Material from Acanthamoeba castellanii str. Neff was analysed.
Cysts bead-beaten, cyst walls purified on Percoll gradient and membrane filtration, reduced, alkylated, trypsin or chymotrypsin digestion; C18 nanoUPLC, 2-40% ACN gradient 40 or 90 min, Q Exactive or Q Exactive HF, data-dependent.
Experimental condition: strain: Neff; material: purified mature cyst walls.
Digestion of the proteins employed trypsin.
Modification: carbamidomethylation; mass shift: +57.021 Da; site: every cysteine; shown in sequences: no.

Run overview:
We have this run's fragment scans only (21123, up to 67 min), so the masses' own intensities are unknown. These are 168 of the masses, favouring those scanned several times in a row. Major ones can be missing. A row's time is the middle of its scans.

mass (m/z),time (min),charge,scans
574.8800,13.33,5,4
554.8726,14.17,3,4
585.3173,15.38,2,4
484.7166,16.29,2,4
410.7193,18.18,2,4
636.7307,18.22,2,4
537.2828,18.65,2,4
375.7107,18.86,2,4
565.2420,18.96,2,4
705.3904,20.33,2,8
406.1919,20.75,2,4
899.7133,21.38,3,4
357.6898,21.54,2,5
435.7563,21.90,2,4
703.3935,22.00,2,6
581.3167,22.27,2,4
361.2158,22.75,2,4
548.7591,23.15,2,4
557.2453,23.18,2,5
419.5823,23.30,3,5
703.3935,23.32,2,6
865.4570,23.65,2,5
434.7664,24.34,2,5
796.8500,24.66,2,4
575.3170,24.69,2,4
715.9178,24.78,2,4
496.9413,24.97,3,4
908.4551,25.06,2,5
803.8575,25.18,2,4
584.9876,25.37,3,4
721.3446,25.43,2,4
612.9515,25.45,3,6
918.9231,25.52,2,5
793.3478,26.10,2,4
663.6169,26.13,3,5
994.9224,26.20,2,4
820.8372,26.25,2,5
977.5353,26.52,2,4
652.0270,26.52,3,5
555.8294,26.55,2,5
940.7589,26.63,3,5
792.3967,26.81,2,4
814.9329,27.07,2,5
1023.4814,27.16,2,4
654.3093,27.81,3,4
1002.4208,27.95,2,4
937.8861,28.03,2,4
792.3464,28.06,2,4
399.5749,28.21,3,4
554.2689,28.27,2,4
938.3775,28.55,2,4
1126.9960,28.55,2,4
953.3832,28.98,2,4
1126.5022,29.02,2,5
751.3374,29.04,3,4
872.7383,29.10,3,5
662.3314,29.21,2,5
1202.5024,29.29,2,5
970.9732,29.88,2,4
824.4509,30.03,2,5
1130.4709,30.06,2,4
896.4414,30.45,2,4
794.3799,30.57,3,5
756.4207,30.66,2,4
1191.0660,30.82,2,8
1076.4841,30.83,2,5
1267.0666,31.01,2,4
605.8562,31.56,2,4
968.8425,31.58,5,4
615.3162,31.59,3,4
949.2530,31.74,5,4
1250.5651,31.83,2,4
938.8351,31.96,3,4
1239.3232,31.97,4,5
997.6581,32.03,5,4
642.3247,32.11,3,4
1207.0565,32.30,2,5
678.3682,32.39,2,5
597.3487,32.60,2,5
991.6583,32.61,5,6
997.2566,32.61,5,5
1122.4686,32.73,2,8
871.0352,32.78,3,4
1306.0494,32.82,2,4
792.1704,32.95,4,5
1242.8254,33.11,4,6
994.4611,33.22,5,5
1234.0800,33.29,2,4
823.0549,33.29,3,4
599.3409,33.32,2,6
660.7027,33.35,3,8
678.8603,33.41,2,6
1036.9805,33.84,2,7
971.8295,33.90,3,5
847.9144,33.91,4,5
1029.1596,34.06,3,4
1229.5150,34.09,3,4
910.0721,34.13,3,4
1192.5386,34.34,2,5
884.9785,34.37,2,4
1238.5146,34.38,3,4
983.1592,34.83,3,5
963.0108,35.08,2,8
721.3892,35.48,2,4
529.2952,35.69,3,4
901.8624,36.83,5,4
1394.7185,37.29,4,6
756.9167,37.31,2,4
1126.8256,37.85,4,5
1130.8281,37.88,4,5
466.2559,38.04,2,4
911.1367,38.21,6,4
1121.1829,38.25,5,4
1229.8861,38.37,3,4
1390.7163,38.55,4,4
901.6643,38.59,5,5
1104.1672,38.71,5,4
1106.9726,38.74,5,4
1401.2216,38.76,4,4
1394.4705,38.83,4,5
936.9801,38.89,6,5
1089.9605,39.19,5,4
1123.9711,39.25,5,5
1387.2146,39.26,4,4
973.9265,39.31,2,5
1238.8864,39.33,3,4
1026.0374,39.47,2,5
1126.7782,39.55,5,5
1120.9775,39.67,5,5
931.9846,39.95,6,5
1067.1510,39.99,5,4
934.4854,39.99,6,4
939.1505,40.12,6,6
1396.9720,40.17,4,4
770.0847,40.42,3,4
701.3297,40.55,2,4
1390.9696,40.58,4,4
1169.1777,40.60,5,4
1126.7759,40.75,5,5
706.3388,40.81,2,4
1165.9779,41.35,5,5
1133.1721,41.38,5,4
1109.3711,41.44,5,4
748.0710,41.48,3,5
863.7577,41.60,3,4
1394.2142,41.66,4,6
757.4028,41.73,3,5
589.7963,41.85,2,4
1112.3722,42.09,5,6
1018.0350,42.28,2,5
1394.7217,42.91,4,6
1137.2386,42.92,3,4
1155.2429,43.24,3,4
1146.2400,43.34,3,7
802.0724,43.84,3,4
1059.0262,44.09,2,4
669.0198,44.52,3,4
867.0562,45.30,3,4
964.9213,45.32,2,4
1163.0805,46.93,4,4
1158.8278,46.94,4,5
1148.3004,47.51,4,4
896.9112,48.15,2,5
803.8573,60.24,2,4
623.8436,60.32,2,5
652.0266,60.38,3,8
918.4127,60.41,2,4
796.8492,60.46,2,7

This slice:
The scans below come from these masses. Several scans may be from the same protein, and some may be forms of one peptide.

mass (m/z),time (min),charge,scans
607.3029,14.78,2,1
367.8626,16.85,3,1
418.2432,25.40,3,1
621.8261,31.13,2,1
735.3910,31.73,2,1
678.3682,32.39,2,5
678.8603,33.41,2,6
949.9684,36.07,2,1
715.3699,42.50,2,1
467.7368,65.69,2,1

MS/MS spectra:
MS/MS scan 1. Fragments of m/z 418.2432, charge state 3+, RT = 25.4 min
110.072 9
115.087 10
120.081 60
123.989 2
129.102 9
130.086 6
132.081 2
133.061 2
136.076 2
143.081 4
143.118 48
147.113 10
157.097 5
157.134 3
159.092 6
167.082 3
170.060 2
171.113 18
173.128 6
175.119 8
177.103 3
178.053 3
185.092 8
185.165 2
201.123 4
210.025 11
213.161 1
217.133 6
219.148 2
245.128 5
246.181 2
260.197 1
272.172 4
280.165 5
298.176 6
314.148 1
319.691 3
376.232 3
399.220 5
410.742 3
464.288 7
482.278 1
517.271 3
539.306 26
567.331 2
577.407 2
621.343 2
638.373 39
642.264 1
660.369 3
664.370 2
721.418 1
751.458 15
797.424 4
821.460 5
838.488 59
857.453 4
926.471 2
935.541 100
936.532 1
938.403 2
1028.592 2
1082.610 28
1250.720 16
First choice: no confident match

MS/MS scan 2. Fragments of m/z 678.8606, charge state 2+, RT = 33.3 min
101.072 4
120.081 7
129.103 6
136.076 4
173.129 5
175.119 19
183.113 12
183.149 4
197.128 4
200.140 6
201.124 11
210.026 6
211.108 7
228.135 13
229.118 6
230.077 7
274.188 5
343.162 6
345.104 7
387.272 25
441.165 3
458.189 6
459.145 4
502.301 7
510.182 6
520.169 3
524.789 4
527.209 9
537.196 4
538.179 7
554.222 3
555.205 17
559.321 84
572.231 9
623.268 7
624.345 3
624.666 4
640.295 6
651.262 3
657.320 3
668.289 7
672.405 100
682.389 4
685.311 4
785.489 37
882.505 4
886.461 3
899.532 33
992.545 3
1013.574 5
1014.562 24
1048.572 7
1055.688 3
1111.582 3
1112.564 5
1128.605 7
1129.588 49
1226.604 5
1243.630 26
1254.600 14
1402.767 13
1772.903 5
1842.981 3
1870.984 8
First choice: LNDN[Deamidated]NLLGDLVR
Match probability: 99%
From: CBS domain containing protein (ACA1_246090, L8GMN2)
Fragment matches:
101.072 4 ?
120.081 7 ?
129.103 6 ?
136.076 4 ?
173.129 5 ?
175.119 19 y1
183.113 12 ?
183.149 4 ?
197.128 4 ?
200.140 6 a2
201.124 11 internal DL-CO
210.026 6 ?
211.108 7 b2-NH3
228.135 13 b2
229.118 6 internal DL
230.077 7 internal ND
274.188 5 y2
343.162 6 b3
345.104 7 internal NDN[Deamidated]
387.272 25 y3
441.165 3 b4-NH3
458.189 6 b4
459.145 4 internal NDN[Deamidated]N
502.301 7 y4
510.182 6 ?
520.169 3 ?
524.789 4 ?
527.209 9 ?
537.196 4 ?
538.179 7 ?
554.222 3 b5-H2O
555.205 17 b5-NH3
559.321 84 y5
572.231 9 b5
623.268 7 ?
624.345 3 ?
624.666 4 ?
640.295 6 ?
651.262 3 ?
657.320 3 a6
668.289 7 b6-NH3
672.405 100 y6
682.389 4 ?
685.311 4 b6
785.489 37 y7
882.505 4 y8-NH3
886.461 3 ?
899.532 33 y8
992.545 3 ?
1013.574 5 ?
1014.562 24 y9
1048.572 7 ?
1055.688 3 ?
1111.582 3 y10-H2O
1112.564 5 y10-NH3
1128.605 7 ?
1129.588 49 y10
1226.604 5 y11-NH3
1243.630 26 y11
1254.600 14 ?
1402.767 13 ?
1772.903 5 ?
1842.981 3 ?
1870.984 8 ?

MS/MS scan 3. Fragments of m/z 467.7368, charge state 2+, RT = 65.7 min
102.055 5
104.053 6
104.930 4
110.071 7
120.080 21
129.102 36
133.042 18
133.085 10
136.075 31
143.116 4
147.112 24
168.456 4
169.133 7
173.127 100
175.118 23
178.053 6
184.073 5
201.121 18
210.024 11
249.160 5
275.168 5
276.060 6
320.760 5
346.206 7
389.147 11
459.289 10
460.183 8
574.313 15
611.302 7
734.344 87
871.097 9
First choice: SLCDLAQK
Match probability: 99%
From: CBS domain containing protein (ACA1_246090, L8GMN2)
Fragment matches:
102.055 5 ?
104.053 6 ?
104.930 4 ?
110.071 7 ?
120.080 21 ?
129.102 36 y1-H2O
133.042 18 imm. C(cam)
133.085 10 ?
136.075 31 ?
143.116 4 ?
147.112 24 y1
168.456 4 ?
169.133 7 ?
173.127 100 a2
175.118 23 ?
178.053 6 ?
184.073 5 ?
201.121 18 b2
210.024 11 ?
249.160 5 ?
275.168 5 y2
276.060 6 internal CD
320.760 5 ?
346.206 7 y3
389.147 11 internal LCD
459.289 10 y4
460.183 8 internal CDLA
574.313 15 y5
611.302 7 ?
734.344 87 y6
871.097 9 ?

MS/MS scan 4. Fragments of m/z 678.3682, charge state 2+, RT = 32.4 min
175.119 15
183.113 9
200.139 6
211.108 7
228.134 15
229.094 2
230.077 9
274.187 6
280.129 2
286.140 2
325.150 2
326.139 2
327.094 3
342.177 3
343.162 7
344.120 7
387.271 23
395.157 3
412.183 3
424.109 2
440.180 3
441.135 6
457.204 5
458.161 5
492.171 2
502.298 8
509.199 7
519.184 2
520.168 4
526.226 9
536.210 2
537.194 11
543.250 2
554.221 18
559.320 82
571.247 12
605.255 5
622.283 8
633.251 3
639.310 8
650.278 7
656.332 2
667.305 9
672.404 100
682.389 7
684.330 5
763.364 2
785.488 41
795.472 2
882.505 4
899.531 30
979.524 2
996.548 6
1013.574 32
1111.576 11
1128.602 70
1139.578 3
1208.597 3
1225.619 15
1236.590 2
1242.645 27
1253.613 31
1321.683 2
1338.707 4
Relative to scan 2, this peptide measures about 0.98 Da lighter. The peaks in common include scan 2's y1, y2, y3, y4, y5, y6, y7 and y8. Shifted by that mass: that scan's b4 to 457.204, b5 to 571.247, b6 to 684.330, y9 to 1013.574, y10 to 1128.602.
First choice: LNDNNLLGDLVR
Match probability: 99%
From: CBS domain containing protein (ACA1_246090, L8GMN2)
Fragment matches:
175.119 15 y1
183.113 9 ?
200.139 6 a2
211.108 7 b2-NH3
228.134 15 b2
229.094 2 internal NN
230.077 9 internal ND
274.187 6 y2
280.129 2 ?
286.140 2 internal LGD
325.150 2 b3-H2O
326.139 2 ?
327.094 3 ?
342.177 3 internal NNL
343.162 7 b3
344.120 7 internal NDN
387.271 23 y3
395.157 3 ?
412.183 3 ?
424.109 2 ?
440.180 3 b4-NH3
441.135 6 ?
457.204 5 b4
458.161 5 internal NDNN
492.171 2 ?
502.298 8 y4
509.199 7 ?
519.184 2 ?
520.168 4 ?
526.226 9 ?
536.210 2 ?
537.194 11 ?
543.250 2 a5
554.221 18 b5-NH3
559.320 82 y5
571.247 12 b5
605.255 5 ?
622.283 8 ?
633.251 3 ?
639.310 8 ?
650.278 7 ?
656.332 2 a6
667.305 9 b6-NH3
672.404 100 y6
682.389 7 ?
684.330 5 b6
763.364 2 ?
785.488 41 y7
795.472 2 ?
882.505 4 y8-NH3
899.531 30 y8
979.524 2 ?
996.548 6 y9-NH3
1013.574 32 y9
1111.576 11 y10-NH3
1128.602 70 y10
1139.578 3 ?
1208.597 3 ?
1225.619 15 y11-NH3
1236.590 2 ?
1242.645 27 y11
1253.613 31 ?
1321.683 2 ?
1338.707 4 ?

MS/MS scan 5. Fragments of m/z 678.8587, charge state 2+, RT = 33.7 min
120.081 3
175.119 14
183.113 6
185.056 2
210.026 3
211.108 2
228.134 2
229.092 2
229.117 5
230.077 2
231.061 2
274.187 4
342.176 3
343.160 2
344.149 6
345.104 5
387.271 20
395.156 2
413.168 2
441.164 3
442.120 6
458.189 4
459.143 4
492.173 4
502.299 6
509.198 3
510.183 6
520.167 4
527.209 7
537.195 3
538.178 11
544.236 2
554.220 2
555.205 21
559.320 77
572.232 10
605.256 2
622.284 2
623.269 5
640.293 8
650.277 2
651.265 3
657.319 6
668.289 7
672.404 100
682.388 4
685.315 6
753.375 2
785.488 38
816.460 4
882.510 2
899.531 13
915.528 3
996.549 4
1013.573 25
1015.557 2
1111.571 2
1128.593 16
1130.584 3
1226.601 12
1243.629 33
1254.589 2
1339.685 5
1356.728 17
The same precursor as scan 2 and at about the same time. A modification may sit on another residue here, which would move the fragments between the two sites. Recurring here: scan 2's y2, y3, y4, y5, y6, y7, y8 and y11.
First choice: LN[Deamidated]DNNLLGDLVR
Match probability: 99%
From: CBS domain containing protein (ACA1_246090, L8GMN2)
Fragment matches:
120.081 3 ?
175.119 14 y1
183.113 6 ?
185.056 2 ?
210.026 3 ?
211.108 2 b2-H2O
228.134 2 internal NL
229.092 2 internal NN
229.117 5 b2
230.077 2 internal DN
231.061 2 internal N[Deamidated]D
274.187 4 y2
342.176 3 internal NNL
343.160 2 ?
344.149 6 b3
345.104 5 internal N[Deamidated]DN
387.271 20 y3
395.156 2 ?
413.168 2 ?
441.164 3 b4-NH3
442.120 6 ?
458.189 4 b4
459.143 4 internal N[Deamidated]DNN
492.173 4 ?
502.299 6 y4
509.198 3 ?
510.183 6 ?
520.167 4 ?
527.209 7 ?
537.195 3 ?
538.178 11 ?
544.236 2 a5
554.220 2 b5-H2O
555.205 21 b5-NH3
559.320 77 y5
572.232 10 b5
605.256 2 ?
622.284 2 ?
623.269 5 ?
640.293 8 ?
650.277 2 ?
651.265 3 ?
657.319 6 a6
668.289 7 b6-NH3
672.404 100 y6
682.388 4 ?
685.315 6 b6
753.375 2 ?
785.488 38 y7
816.460 4 ?
882.510 2 y8-NH3
899.531 13 y8
915.528 3 ?
996.549 4 y9-NH3
1013.573 25 y9
1015.557 2 ?
1111.571 2 y10-NH3
1128.593 16 y10
1130.584 3 ?
1226.601 12 y11-NH3
1243.629 33 y11
1254.589 2 ?
1339.685 5 ?
1356.728 17 ?

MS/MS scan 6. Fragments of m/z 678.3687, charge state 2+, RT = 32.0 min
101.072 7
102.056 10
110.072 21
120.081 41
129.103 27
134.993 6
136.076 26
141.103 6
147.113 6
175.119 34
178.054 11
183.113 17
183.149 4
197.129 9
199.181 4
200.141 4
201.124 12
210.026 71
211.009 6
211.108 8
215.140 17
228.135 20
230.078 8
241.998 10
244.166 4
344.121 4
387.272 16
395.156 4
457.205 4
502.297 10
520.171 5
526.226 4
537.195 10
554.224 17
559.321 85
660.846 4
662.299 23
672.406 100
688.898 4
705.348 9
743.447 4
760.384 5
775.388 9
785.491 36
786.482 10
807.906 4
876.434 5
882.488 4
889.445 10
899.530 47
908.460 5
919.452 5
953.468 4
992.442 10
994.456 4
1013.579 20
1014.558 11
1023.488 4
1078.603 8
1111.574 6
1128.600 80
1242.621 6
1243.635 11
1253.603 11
Same precursor as scan 4 and at about the same time. Shared peaks include that scan's y3, y4, y5, y6, y7, y8, y9 and y10.
First choice: LNDNNLLGDLVR
Match probability: 99%
From: CBS domain containing protein (ACA1_246090, L8GMN2)
Fragment matches:
101.072 7 ?
102.056 10 ?
110.072 21 ?
120.081 41 ?
129.103 27 ?
134.993 6 ?
136.076 26 ?
141.103 6 ?
147.113 6 ?
175.119 34 y1
178.054 11 ?
183.113 17 ?
183.149 4 ?
197.129 9 ?
199.181 4 ?
200.141 4 a2
201.124 12 ?
210.026 71 ?
211.009 6 ?
211.108 8 b2-NH3
215.140 17 ?
228.135 20 b2
230.078 8 internal ND
241.998 10 ?
244.166 4 ?
344.121 4 internal NDN
387.272 16 y3
395.156 4 ?
457.205 4 b4
502.297 10 y4
520.171 5 ?
526.226 4 ?
537.195 10 ?
554.224 17 b5-NH3
559.321 85 y5
660.846 4 ?
662.299 23 ?
672.406 100 y6
688.898 4 ?
705.348 9 ?
743.447 4 ?
760.384 5 ?
775.388 9 ?
785.491 36 y7
786.482 10 ?
807.906 4 ?
876.434 5 ?
882.488 4 ?
889.445 10 ?
899.530 47 y8
908.460 5 ?
919.452 5 ?
953.468 4 ?
992.442 10 ?
994.456 4 ?
1013.579 20 y9
1014.558 11 ?
1023.488 4 ?
1078.603 8 ?
1111.574 6 y10-NH3
1128.600 80 y10
1242.621 6 ?
1243.635 11 ?
1253.603 11 ?

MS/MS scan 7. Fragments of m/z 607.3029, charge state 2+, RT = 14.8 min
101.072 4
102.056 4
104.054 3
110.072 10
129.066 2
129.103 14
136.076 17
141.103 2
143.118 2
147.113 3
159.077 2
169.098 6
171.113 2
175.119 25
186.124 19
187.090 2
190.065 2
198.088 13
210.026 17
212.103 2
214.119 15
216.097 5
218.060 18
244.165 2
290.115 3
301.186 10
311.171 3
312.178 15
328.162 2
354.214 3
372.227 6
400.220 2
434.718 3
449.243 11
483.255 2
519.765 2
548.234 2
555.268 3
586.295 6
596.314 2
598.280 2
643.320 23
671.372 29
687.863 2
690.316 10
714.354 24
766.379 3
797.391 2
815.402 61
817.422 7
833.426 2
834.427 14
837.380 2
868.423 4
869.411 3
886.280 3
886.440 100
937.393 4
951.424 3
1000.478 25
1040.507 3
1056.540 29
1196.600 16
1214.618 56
First choice: NVNPVNQTGDR
Match probability: 50%
From: Succinylglutamate desuccinylase/aspartoacylase, putative (ACA1_038420, L8GKX4), if the peptide is right
Fragment matches:
101.072 4 imm. Q
102.056 4 ?
104.054 3 ?
110.072 10 ?
129.066 2 ?
129.103 14 ?
136.076 17 ?
141.103 2 ?
143.118 2 ?
147.113 3 ?
159.077 2 ?
169.098 6 ?
171.113 2 ?
175.119 25 y1
186.124 19 a2
187.090 2 ?
190.065 2 ?
198.088 13 ?
210.026 17 ?
212.103 2 ?
214.119 15 b2
216.097 5 ?
218.060 18 ?
244.165 2 ?
290.115 3 ?
301.186 10 ?
311.171 3 internal VNP
312.178 15 ?
328.162 2 b3
354.214 3 ?
372.227 6 ?
400.220 2 ?
434.718 3 y8-H2O++
449.243 11 ?
483.255 2 ?
519.765 2 ?
548.234 2 ?
555.268 3 ?
586.295 6 ?
596.314 2 ?
598.280 2 ?
643.320 23 ?
671.372 29 ?
687.863 2 ?
690.316 10 y6
714.354 24 ?
766.379 3 b7
797.391 2 ?
815.402 61 ?
817.422 7 ?
833.426 2 ?
834.427 14 ?
837.380 2 ?
868.423 4 y8-H2O
869.411 3 y8-NH3
886.280 3 ?
886.440 100 y8
937.393 4 ?
951.424 3 ?
1000.478 25 y9
1040.507 3 ?
1056.540 29 ?
1196.600 16 ?
1214.618 56 ?

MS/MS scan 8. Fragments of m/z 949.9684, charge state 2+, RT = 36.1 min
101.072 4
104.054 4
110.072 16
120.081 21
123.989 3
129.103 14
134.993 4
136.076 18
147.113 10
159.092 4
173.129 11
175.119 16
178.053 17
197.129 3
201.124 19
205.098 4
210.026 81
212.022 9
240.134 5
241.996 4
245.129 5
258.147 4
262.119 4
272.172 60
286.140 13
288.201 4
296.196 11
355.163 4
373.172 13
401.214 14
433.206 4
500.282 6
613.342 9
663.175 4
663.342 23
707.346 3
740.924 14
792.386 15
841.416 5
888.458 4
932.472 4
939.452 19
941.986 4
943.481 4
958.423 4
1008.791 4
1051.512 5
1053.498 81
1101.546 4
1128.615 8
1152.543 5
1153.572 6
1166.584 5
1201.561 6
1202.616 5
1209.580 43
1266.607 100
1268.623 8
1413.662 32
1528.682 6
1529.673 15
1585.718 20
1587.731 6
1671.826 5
First choice: LSLGDFGGVNFEYVEPR
Match probability: 99%
From: C2 domain containing protein (ACA1_296350, L8HK08)
Fragment matches:
101.072 4 ?
104.054 4 ?
110.072 16 ?
120.081 21 imm. F
123.989 3 ?
129.103 14 ?
134.993 4 ?
136.076 18 imm. Y
147.113 10 ?
159.092 4 ?
173.129 11 a2
175.119 16 y1
178.053 17 ?
197.129 3 ?
201.124 19 b2
205.098 4 internal FG
210.026 81 ?
212.022 9 ?
240.134 5 ?
241.996 4 ?
245.129 5 ?
258.147 4 ?
262.119 4 internal NF
272.172 60 y2
286.140 13 internal LGD
288.201 4 ?
296.196 11 b3-H2O
355.163 4 ?
373.172 13 internal SLGD
401.214 14 y3
433.206 4 internal LGDF
500.282 6 y4
613.342 9 ?
663.175 4 ?
663.342 23 y5
707.346 3 y12++
740.924 14 ?
792.386 15 y6
841.416 5 ?
888.458 4 ?
932.472 4 ?
939.452 19 y7
941.986 4 ?
943.481 4 ?
958.423 4 ?
1008.791 4 ?
1051.512 5 ?
1053.498 81 y8
1101.546 4 ?
1128.615 8 ?
1152.543 5 ?
1153.572 6 ?
1166.584 5 ?
1201.561 6 ?
1202.616 5 ?
1209.580 43 y10
1266.607 100 y11
1268.623 8 ?
1413.662 32 y12
1528.682 6 y13
1529.673 15 ?
1585.718 20 y14
1587.731 6 ?
1671.826 5 ?

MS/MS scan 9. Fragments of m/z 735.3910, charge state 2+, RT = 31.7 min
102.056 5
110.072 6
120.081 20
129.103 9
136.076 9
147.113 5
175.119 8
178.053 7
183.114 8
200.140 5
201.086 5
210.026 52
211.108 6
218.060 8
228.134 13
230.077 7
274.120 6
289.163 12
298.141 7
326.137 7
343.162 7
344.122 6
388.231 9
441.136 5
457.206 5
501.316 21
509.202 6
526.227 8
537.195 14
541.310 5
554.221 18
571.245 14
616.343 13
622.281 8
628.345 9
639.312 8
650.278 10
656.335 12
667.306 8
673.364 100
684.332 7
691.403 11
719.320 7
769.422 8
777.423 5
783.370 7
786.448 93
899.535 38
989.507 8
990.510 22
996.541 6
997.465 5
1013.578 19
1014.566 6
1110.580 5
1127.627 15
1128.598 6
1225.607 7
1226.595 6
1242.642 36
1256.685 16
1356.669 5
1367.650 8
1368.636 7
Against scan 6, the neutral mass is about 114.04 Da heavier. Recurring here: scan 6's b2 and b4. Shifted by that mass: scan 6's y1 to 289.163 (y2 here), y3 to 501.316 (y4 here), y4 to 616.343 (y5 here), y5 to 673.364 (y6 here), y6 to 786.448 (y7 here).
First choice: LNDNNLLGDLVRN
Match probability: 99%
From: CBS domain containing protein (ACA1_246090, L8GMN2)
Fragment matches:
102.056 5 ?
110.072 6 ?
120.081 20 ?
129.103 9 ?
136.076 9 ?
147.113 5 ?
175.119 8 ?
178.053 7 ?
183.114 8 ?
200.140 5 a2
201.086 5 ?
210.026 52 ?
211.108 6 b2-NH3
218.060 8 ?
228.134 13 b2
230.077 7 internal ND
274.120 6 ?
289.163 12 y2
298.141 7 ?
326.137 7 b3-NH3
343.162 7 b3
344.122 6 internal NDN
388.231 9 y3
441.136 5 ?
457.206 5 b4
501.316 21 y4
509.202 6 ?
526.227 8 ?
537.195 14 ?
541.310 5 ?
554.221 18 b5-NH3
571.245 14 b5
616.343 13 y5
622.281 8 ?
628.345 9 ?
639.312 8 ?
650.278 10 ?
656.335 12 y6-NH3
667.306 8 b6-NH3
673.364 100 y6
684.332 7 b6
691.403 11 ?
719.320 7 ?
769.422 8 y7-NH3
777.423 5 ?
783.370 7 ?
786.448 93 y7
899.535 38 y8
989.507 8 ?
990.510 22 ?
996.541 6 y9-NH3
997.465 5 ?
1013.578 19 y9
1014.566 6 ?
1110.580 5 ?
1127.627 15 y10
1128.598 6 ?
1225.607 7 ?
1226.595 6 ?
1242.642 36 y11
1256.685 16 ?
1356.669 5 ?
1367.650 8 ?
1368.636 7 ?

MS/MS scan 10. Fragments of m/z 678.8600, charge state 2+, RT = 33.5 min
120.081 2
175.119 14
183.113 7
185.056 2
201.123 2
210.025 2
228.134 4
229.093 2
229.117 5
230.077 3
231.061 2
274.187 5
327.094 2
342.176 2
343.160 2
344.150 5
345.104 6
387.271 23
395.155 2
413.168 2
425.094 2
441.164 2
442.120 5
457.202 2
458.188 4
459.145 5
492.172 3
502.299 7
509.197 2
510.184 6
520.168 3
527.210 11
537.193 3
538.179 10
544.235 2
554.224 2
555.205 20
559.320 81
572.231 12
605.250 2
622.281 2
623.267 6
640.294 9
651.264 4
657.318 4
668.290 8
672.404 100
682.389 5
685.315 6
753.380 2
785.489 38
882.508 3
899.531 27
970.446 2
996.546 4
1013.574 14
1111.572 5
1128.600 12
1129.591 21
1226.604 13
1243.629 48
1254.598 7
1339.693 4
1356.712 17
Same precursor as scan 2 and at about the same time. A modification may sit on another residue here, which would move the fragments between the two sites. Recurring here: that scan's y2, y3, y4, y5, y6, y7, y8 and y11.
First choice: LN[Deamidated]DNNLLGDLVR
Match probability: 99%
From: CBS domain containing protein (ACA1_246090, L8GMN2)
Fragment matches:
120.081 2 ?
175.119 14 y1
183.113 7 ?
185.056 2 ?
201.123 2 a2
210.025 2 ?
228.134 4 internal NL
229.093 2 internal NN
229.117 5 b2
230.077 3 internal DN
231.061 2 internal N[Deamidated]D
274.187 5 y2
327.094 2 ?
342.176 2 internal NNL
343.160 2 ?
344.150 5 ?
345.104 6 internal N[Deamidated]DN
387.271 23 y3
395.155 2 ?
413.168 2 ?
425.094 2 ?
441.164 2 b4-NH3
442.120 5 ?
457.202 2 internal DNNL
458.188 4 b4
459.145 5 internal N[Deamidated]DNN
492.172 3 ?
502.299 7 y4
509.197 2 ?
510.184 6 ?
520.168 3 ?
527.210 11 ?
537.193 3 ?
538.179 10 ?
544.235 2 a5
554.224 2 b5-H2O
555.205 20 b5-NH3
559.320 81 y5
572.231 12 b5
605.250 2 ?
622.281 2 ?
623.267 6 ?
640.294 9 ?
651.264 4 ?
657.318 4 a6
668.290 8 b6-NH3
672.404 100 y6
682.389 5 ?
685.315 6 b6
753.380 2 ?
785.489 38 y7
882.508 3 y8-NH3
899.531 27 y8
970.446 2 b9
996.546 4 y9-NH3
1013.574 14 y9
1111.572 5 y10-NH3
1128.600 12 y10
1129.591 21 ?
1226.604 13 y11-NH3
1243.629 48 y11
1254.598 7 ?
1339.693 4 ?
1356.712 17 precursor

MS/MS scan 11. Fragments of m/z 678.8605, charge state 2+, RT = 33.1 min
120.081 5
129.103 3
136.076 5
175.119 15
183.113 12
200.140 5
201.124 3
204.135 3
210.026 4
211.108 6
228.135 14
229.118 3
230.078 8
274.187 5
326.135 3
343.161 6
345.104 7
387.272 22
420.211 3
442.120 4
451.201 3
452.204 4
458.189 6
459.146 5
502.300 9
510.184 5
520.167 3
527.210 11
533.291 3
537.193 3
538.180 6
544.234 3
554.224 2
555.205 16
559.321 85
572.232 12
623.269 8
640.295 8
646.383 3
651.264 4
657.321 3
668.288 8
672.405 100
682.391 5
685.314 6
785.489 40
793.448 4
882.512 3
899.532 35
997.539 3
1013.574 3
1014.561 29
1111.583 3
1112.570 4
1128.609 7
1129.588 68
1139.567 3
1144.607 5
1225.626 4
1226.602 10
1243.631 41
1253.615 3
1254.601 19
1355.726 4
Same precursor as scan 2 and at about the same time. The peaks in common include scan 2's y4, y5, y6, y7, y8, y9, y10 and y11.
First choice: LNDN[Deamidated]NLLGDLVR
Match probability: 99%
From: CBS domain containing protein (ACA1_246090, L8GMN2)
Fragment matches:
120.081 5 ?
129.103 3 ?
136.076 5 ?
175.119 15 y1
183.113 12 ?
200.140 5 a2
201.124 3 internal DL-CO
204.135 3 ?
210.026 4 ?
211.108 6 b2-NH3
228.135 14 b2
229.118 3 internal DL
230.078 8 internal ND
274.187 5 y2
326.135 3 b3-NH3
343.161 6 b3
345.104 7 internal NDN[Deamidated]
387.272 22 y3
420.211 3 ?
442.120 4 ?
451.201 3 ?
452.204 4 ?
458.189 6 b4
459.146 5 internal NDN[Deamidated]N
502.300 9 y4
510.184 5 ?
520.167 3 ?
527.210 11 ?
533.291 3 ?
537.193 3 ?
538.180 6 ?
544.234 3 a5
554.224 2 b5-H2O
555.205 16 b5-NH3
559.321 85 y5
572.232 12 b5
623.269 8 ?
640.295 8 ?
646.383 3 ?
651.264 4 ?
657.321 3 a6
668.288 8 b6-NH3
672.405 100 y6
682.391 5 ?
685.314 6 b6
785.489 40 y7
793.448 4 ?
882.512 3 y8-NH3
899.532 35 y8
997.539 3 y9-NH3
1013.574 3 ?
1014.561 29 y9
1111.583 3 y10-H2O
1112.570 4 ?
1128.609 7 ?
1129.588 68 y10
1139.567 3 ?
1144.607 5 ?
1225.626 4 y11-H2O
1226.602 10 y11-NH3
1243.631 41 y11
1253.615 3 ?
1254.601 19 ?
1355.726 4 ?

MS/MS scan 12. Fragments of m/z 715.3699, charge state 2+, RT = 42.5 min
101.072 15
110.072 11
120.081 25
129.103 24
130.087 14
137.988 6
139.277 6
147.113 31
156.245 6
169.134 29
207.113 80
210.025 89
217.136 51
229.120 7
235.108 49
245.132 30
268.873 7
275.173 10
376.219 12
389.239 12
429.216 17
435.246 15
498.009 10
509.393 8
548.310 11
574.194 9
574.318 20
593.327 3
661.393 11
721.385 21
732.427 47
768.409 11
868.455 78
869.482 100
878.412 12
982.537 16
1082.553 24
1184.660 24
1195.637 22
First choice: SFLDVFFGQIEK
Match probability: 99%
From: chorismate mutase (ACA1_081100, L8HE69)
Fragment matches:
101.072 15 imm. Q
110.072 11 ?
120.081 25 imm. F
129.103 24 y1-H2O
130.087 14 y1-NH3
137.988 6 ?
139.277 6 ?
147.113 31 y1
156.245 6 ?
169.134 29 ?
207.113 80 a2
210.025 89 ?
217.136 51 ?
229.120 7 ?
235.108 49 b2
245.132 30 ?
268.873 7 ?
275.173 10 ?
376.219 12 ?
389.239 12 y3
429.216 17 ?
435.246 15 ?
498.009 10 ?
509.393 8 ?
548.310 11 ?
574.194 9 ?
574.318 20 y5
593.327 3 ?
661.393 11 ?
721.385 21 y6
732.427 47 ?
768.409 11 ?
868.455 78 y7
869.482 100 ?
878.412 12 ?
982.537 16 ?
1082.553 24 y9
1184.660 24 ?
1195.637 22 y10

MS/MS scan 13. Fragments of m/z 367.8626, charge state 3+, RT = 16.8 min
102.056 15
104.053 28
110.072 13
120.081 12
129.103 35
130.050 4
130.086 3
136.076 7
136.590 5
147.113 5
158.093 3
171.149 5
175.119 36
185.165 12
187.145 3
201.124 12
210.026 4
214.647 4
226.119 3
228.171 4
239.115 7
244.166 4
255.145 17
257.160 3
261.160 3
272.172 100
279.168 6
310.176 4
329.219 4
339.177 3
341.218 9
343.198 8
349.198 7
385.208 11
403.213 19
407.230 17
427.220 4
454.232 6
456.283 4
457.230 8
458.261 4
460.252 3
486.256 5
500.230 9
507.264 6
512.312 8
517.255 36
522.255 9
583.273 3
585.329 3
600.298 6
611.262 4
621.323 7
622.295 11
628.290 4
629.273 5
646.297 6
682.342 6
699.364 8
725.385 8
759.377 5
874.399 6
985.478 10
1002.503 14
First choice: VKDLENMPR
Match probability: 99%
From: Uncharacterized protein (ACA1_366330, L8GPH0)
Fragment matches:
102.056 15 imm. E
104.053 28 imm. M
110.072 13 ?
120.081 12 ?
129.103 35 ?
130.050 4 ?
130.086 3 ?
136.076 7 ?
136.590 5 y2++
147.113 5 ?
158.093 3 y1-NH3
171.149 5 ?
175.119 36 y1
185.165 12 ?
187.145 3 ?
201.124 12 ?
210.026 4 ?
214.647 4 ?
226.119 3 ?
228.171 4 b2
239.115 7 ?
244.166 4 ?
255.145 17 y2-NH3
257.160 3 ?
261.160 3 ?
272.172 100 y2
279.168 6 ?
310.176 4 ?
329.219 4 ?
339.177 3 ?
341.218 9 ?
343.198 8 b3
349.198 7 ?
385.208 11 ?
403.213 19 y3
407.230 17 ?
427.220 4 ?
454.232 6 ?
456.283 4 b4
457.230 8 ?
458.261 4 ?
460.252 3 ?
486.256 5 internal KDLE
500.230 9 y4-NH3
507.264 6 ?
512.312 8 ?
517.255 36 y4
522.255 9 ?
583.273 3 ?
585.329 3 b5
600.298 6 ?
611.262 4 ?
621.323 7 ?
622.295 11 ?
628.290 4 y5-H2O
629.273 5 y5-NH3
646.297 6 y5
682.342 6 b6-NH3
699.364 8 b6
725.385 8 ?
759.377 5 y6
874.399 6 ?
985.478 10 y8-NH3
1002.503 14 y8

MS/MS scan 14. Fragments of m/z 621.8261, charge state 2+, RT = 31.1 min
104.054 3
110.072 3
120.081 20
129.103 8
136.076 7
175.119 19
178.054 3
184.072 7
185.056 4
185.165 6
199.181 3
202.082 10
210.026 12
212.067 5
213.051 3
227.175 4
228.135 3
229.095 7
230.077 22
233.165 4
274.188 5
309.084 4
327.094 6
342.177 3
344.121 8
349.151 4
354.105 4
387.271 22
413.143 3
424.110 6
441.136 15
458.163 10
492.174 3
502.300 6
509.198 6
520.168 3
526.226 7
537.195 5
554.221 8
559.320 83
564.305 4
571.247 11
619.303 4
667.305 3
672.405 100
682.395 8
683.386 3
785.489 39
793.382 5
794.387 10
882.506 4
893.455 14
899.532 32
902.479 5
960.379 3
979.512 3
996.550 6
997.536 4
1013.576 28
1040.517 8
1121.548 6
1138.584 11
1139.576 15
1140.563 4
Relative to scan 4, the neutral mass is about 113.08 Da lighter. The peaks in common include scan 4's y2, y3, y4, y5, y6, y7, y8 and y9. Moved by the same mass: scan 4's b3 to 230.077 (b2 here), b4 to 344.121 (b3 here), b5 to 458.163 (b4 here), b6 to 571.247 (b5 here).
First choice: NDNNLLGDLVR
Match probability: 99%
From: CBS domain containing protein (ACA1_246090, L8GMN2)
Fragment matches:
104.054 3 ?
110.072 3 ?
120.081 20 ?
129.103 8 ?
136.076 7 ?
175.119 19 y1
178.054 3 ?
184.072 7 ?
185.056 4 ?
185.165 6 ?
199.181 3 internal LL-CO
202.082 10 a2
210.026 12 ?
212.067 5 b2-H2O
213.051 3 b2-NH3
227.175 4 internal LL
228.135 3 internal NL
229.095 7 internal NN
230.077 22 b2
233.165 4 ?
274.188 5 y2
309.084 4 ?
327.094 6 b3-NH3
342.177 3 internal NNL
344.121 8 b3
349.151 4 ?
354.105 4 ?
387.271 22 y3
413.143 3 ?
424.110 6 ?
441.136 15 b4-NH3
458.163 10 b4
492.174 3 ?
502.300 6 y4
509.198 6 ?
520.168 3 ?
526.226 7 ?
537.195 5 ?
554.221 8 b5-NH3
559.320 83 y5
564.305 4 ?
571.247 11 b5
619.303 4 ?
667.305 3 b6-NH3
672.405 100 y6
682.395 8 ?
683.386 3 ?
785.489 39 y7
793.382 5 ?
794.387 10 ?
882.506 4 y8-NH3
893.455 14 ?
899.532 32 y8
902.479 5 ?
960.379 3 ?
979.512 3 ?
996.550 6 y9-NH3
997.536 4 ?
1013.576 28 y9
1040.517 8 ?
1121.548 6 ?
1138.584 11 ?
1139.576 15 ?
1140.563 4 ?

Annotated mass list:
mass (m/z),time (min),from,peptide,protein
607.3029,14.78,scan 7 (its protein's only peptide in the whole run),NVNPVNQTGDR (uncertain),"Succinylglutamate desuccinylase/aspartoacylase, putative (L8GKX4), if the peptide is right (rests on one peptide)"
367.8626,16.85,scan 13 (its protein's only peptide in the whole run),VKDLENMPR,Uncharacterized protein (L8GPH0) (rests on one peptide)
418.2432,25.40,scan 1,no label,-
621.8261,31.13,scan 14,NDNNLLGDLVR,CBS domain containing protein (L8GMN2)
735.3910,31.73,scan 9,LNDNNLLGDLVRN,CBS domain containing protein (L8GMN2)
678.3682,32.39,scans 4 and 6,LNDNNLLGDLVR,CBS domain containing protein (L8GMN2)
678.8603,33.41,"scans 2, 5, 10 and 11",LNDN[Deamidated]NLLGDLVR,CBS domain containing protein (L8GMN2)
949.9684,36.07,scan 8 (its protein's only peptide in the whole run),LSLGDFGGVNFEYVEPR,C2 domain containing protein (L8HK08) (rests on one peptide)
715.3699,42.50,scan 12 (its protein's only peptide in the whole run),SFLDVFFGQIEK,chorismate mutase (L8HE69) (rests on one peptide)
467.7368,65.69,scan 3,SLCDLAQK,CBS domain containing protein (L8GMN2)

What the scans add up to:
- Scans 2, 3, 4, 5, 6, 9, 10, 11 and 14: 4 peptides of CBS domain containing protein (ACA1_246090, L8GMN2). These scans cover residues 119-139 of its 149 residues.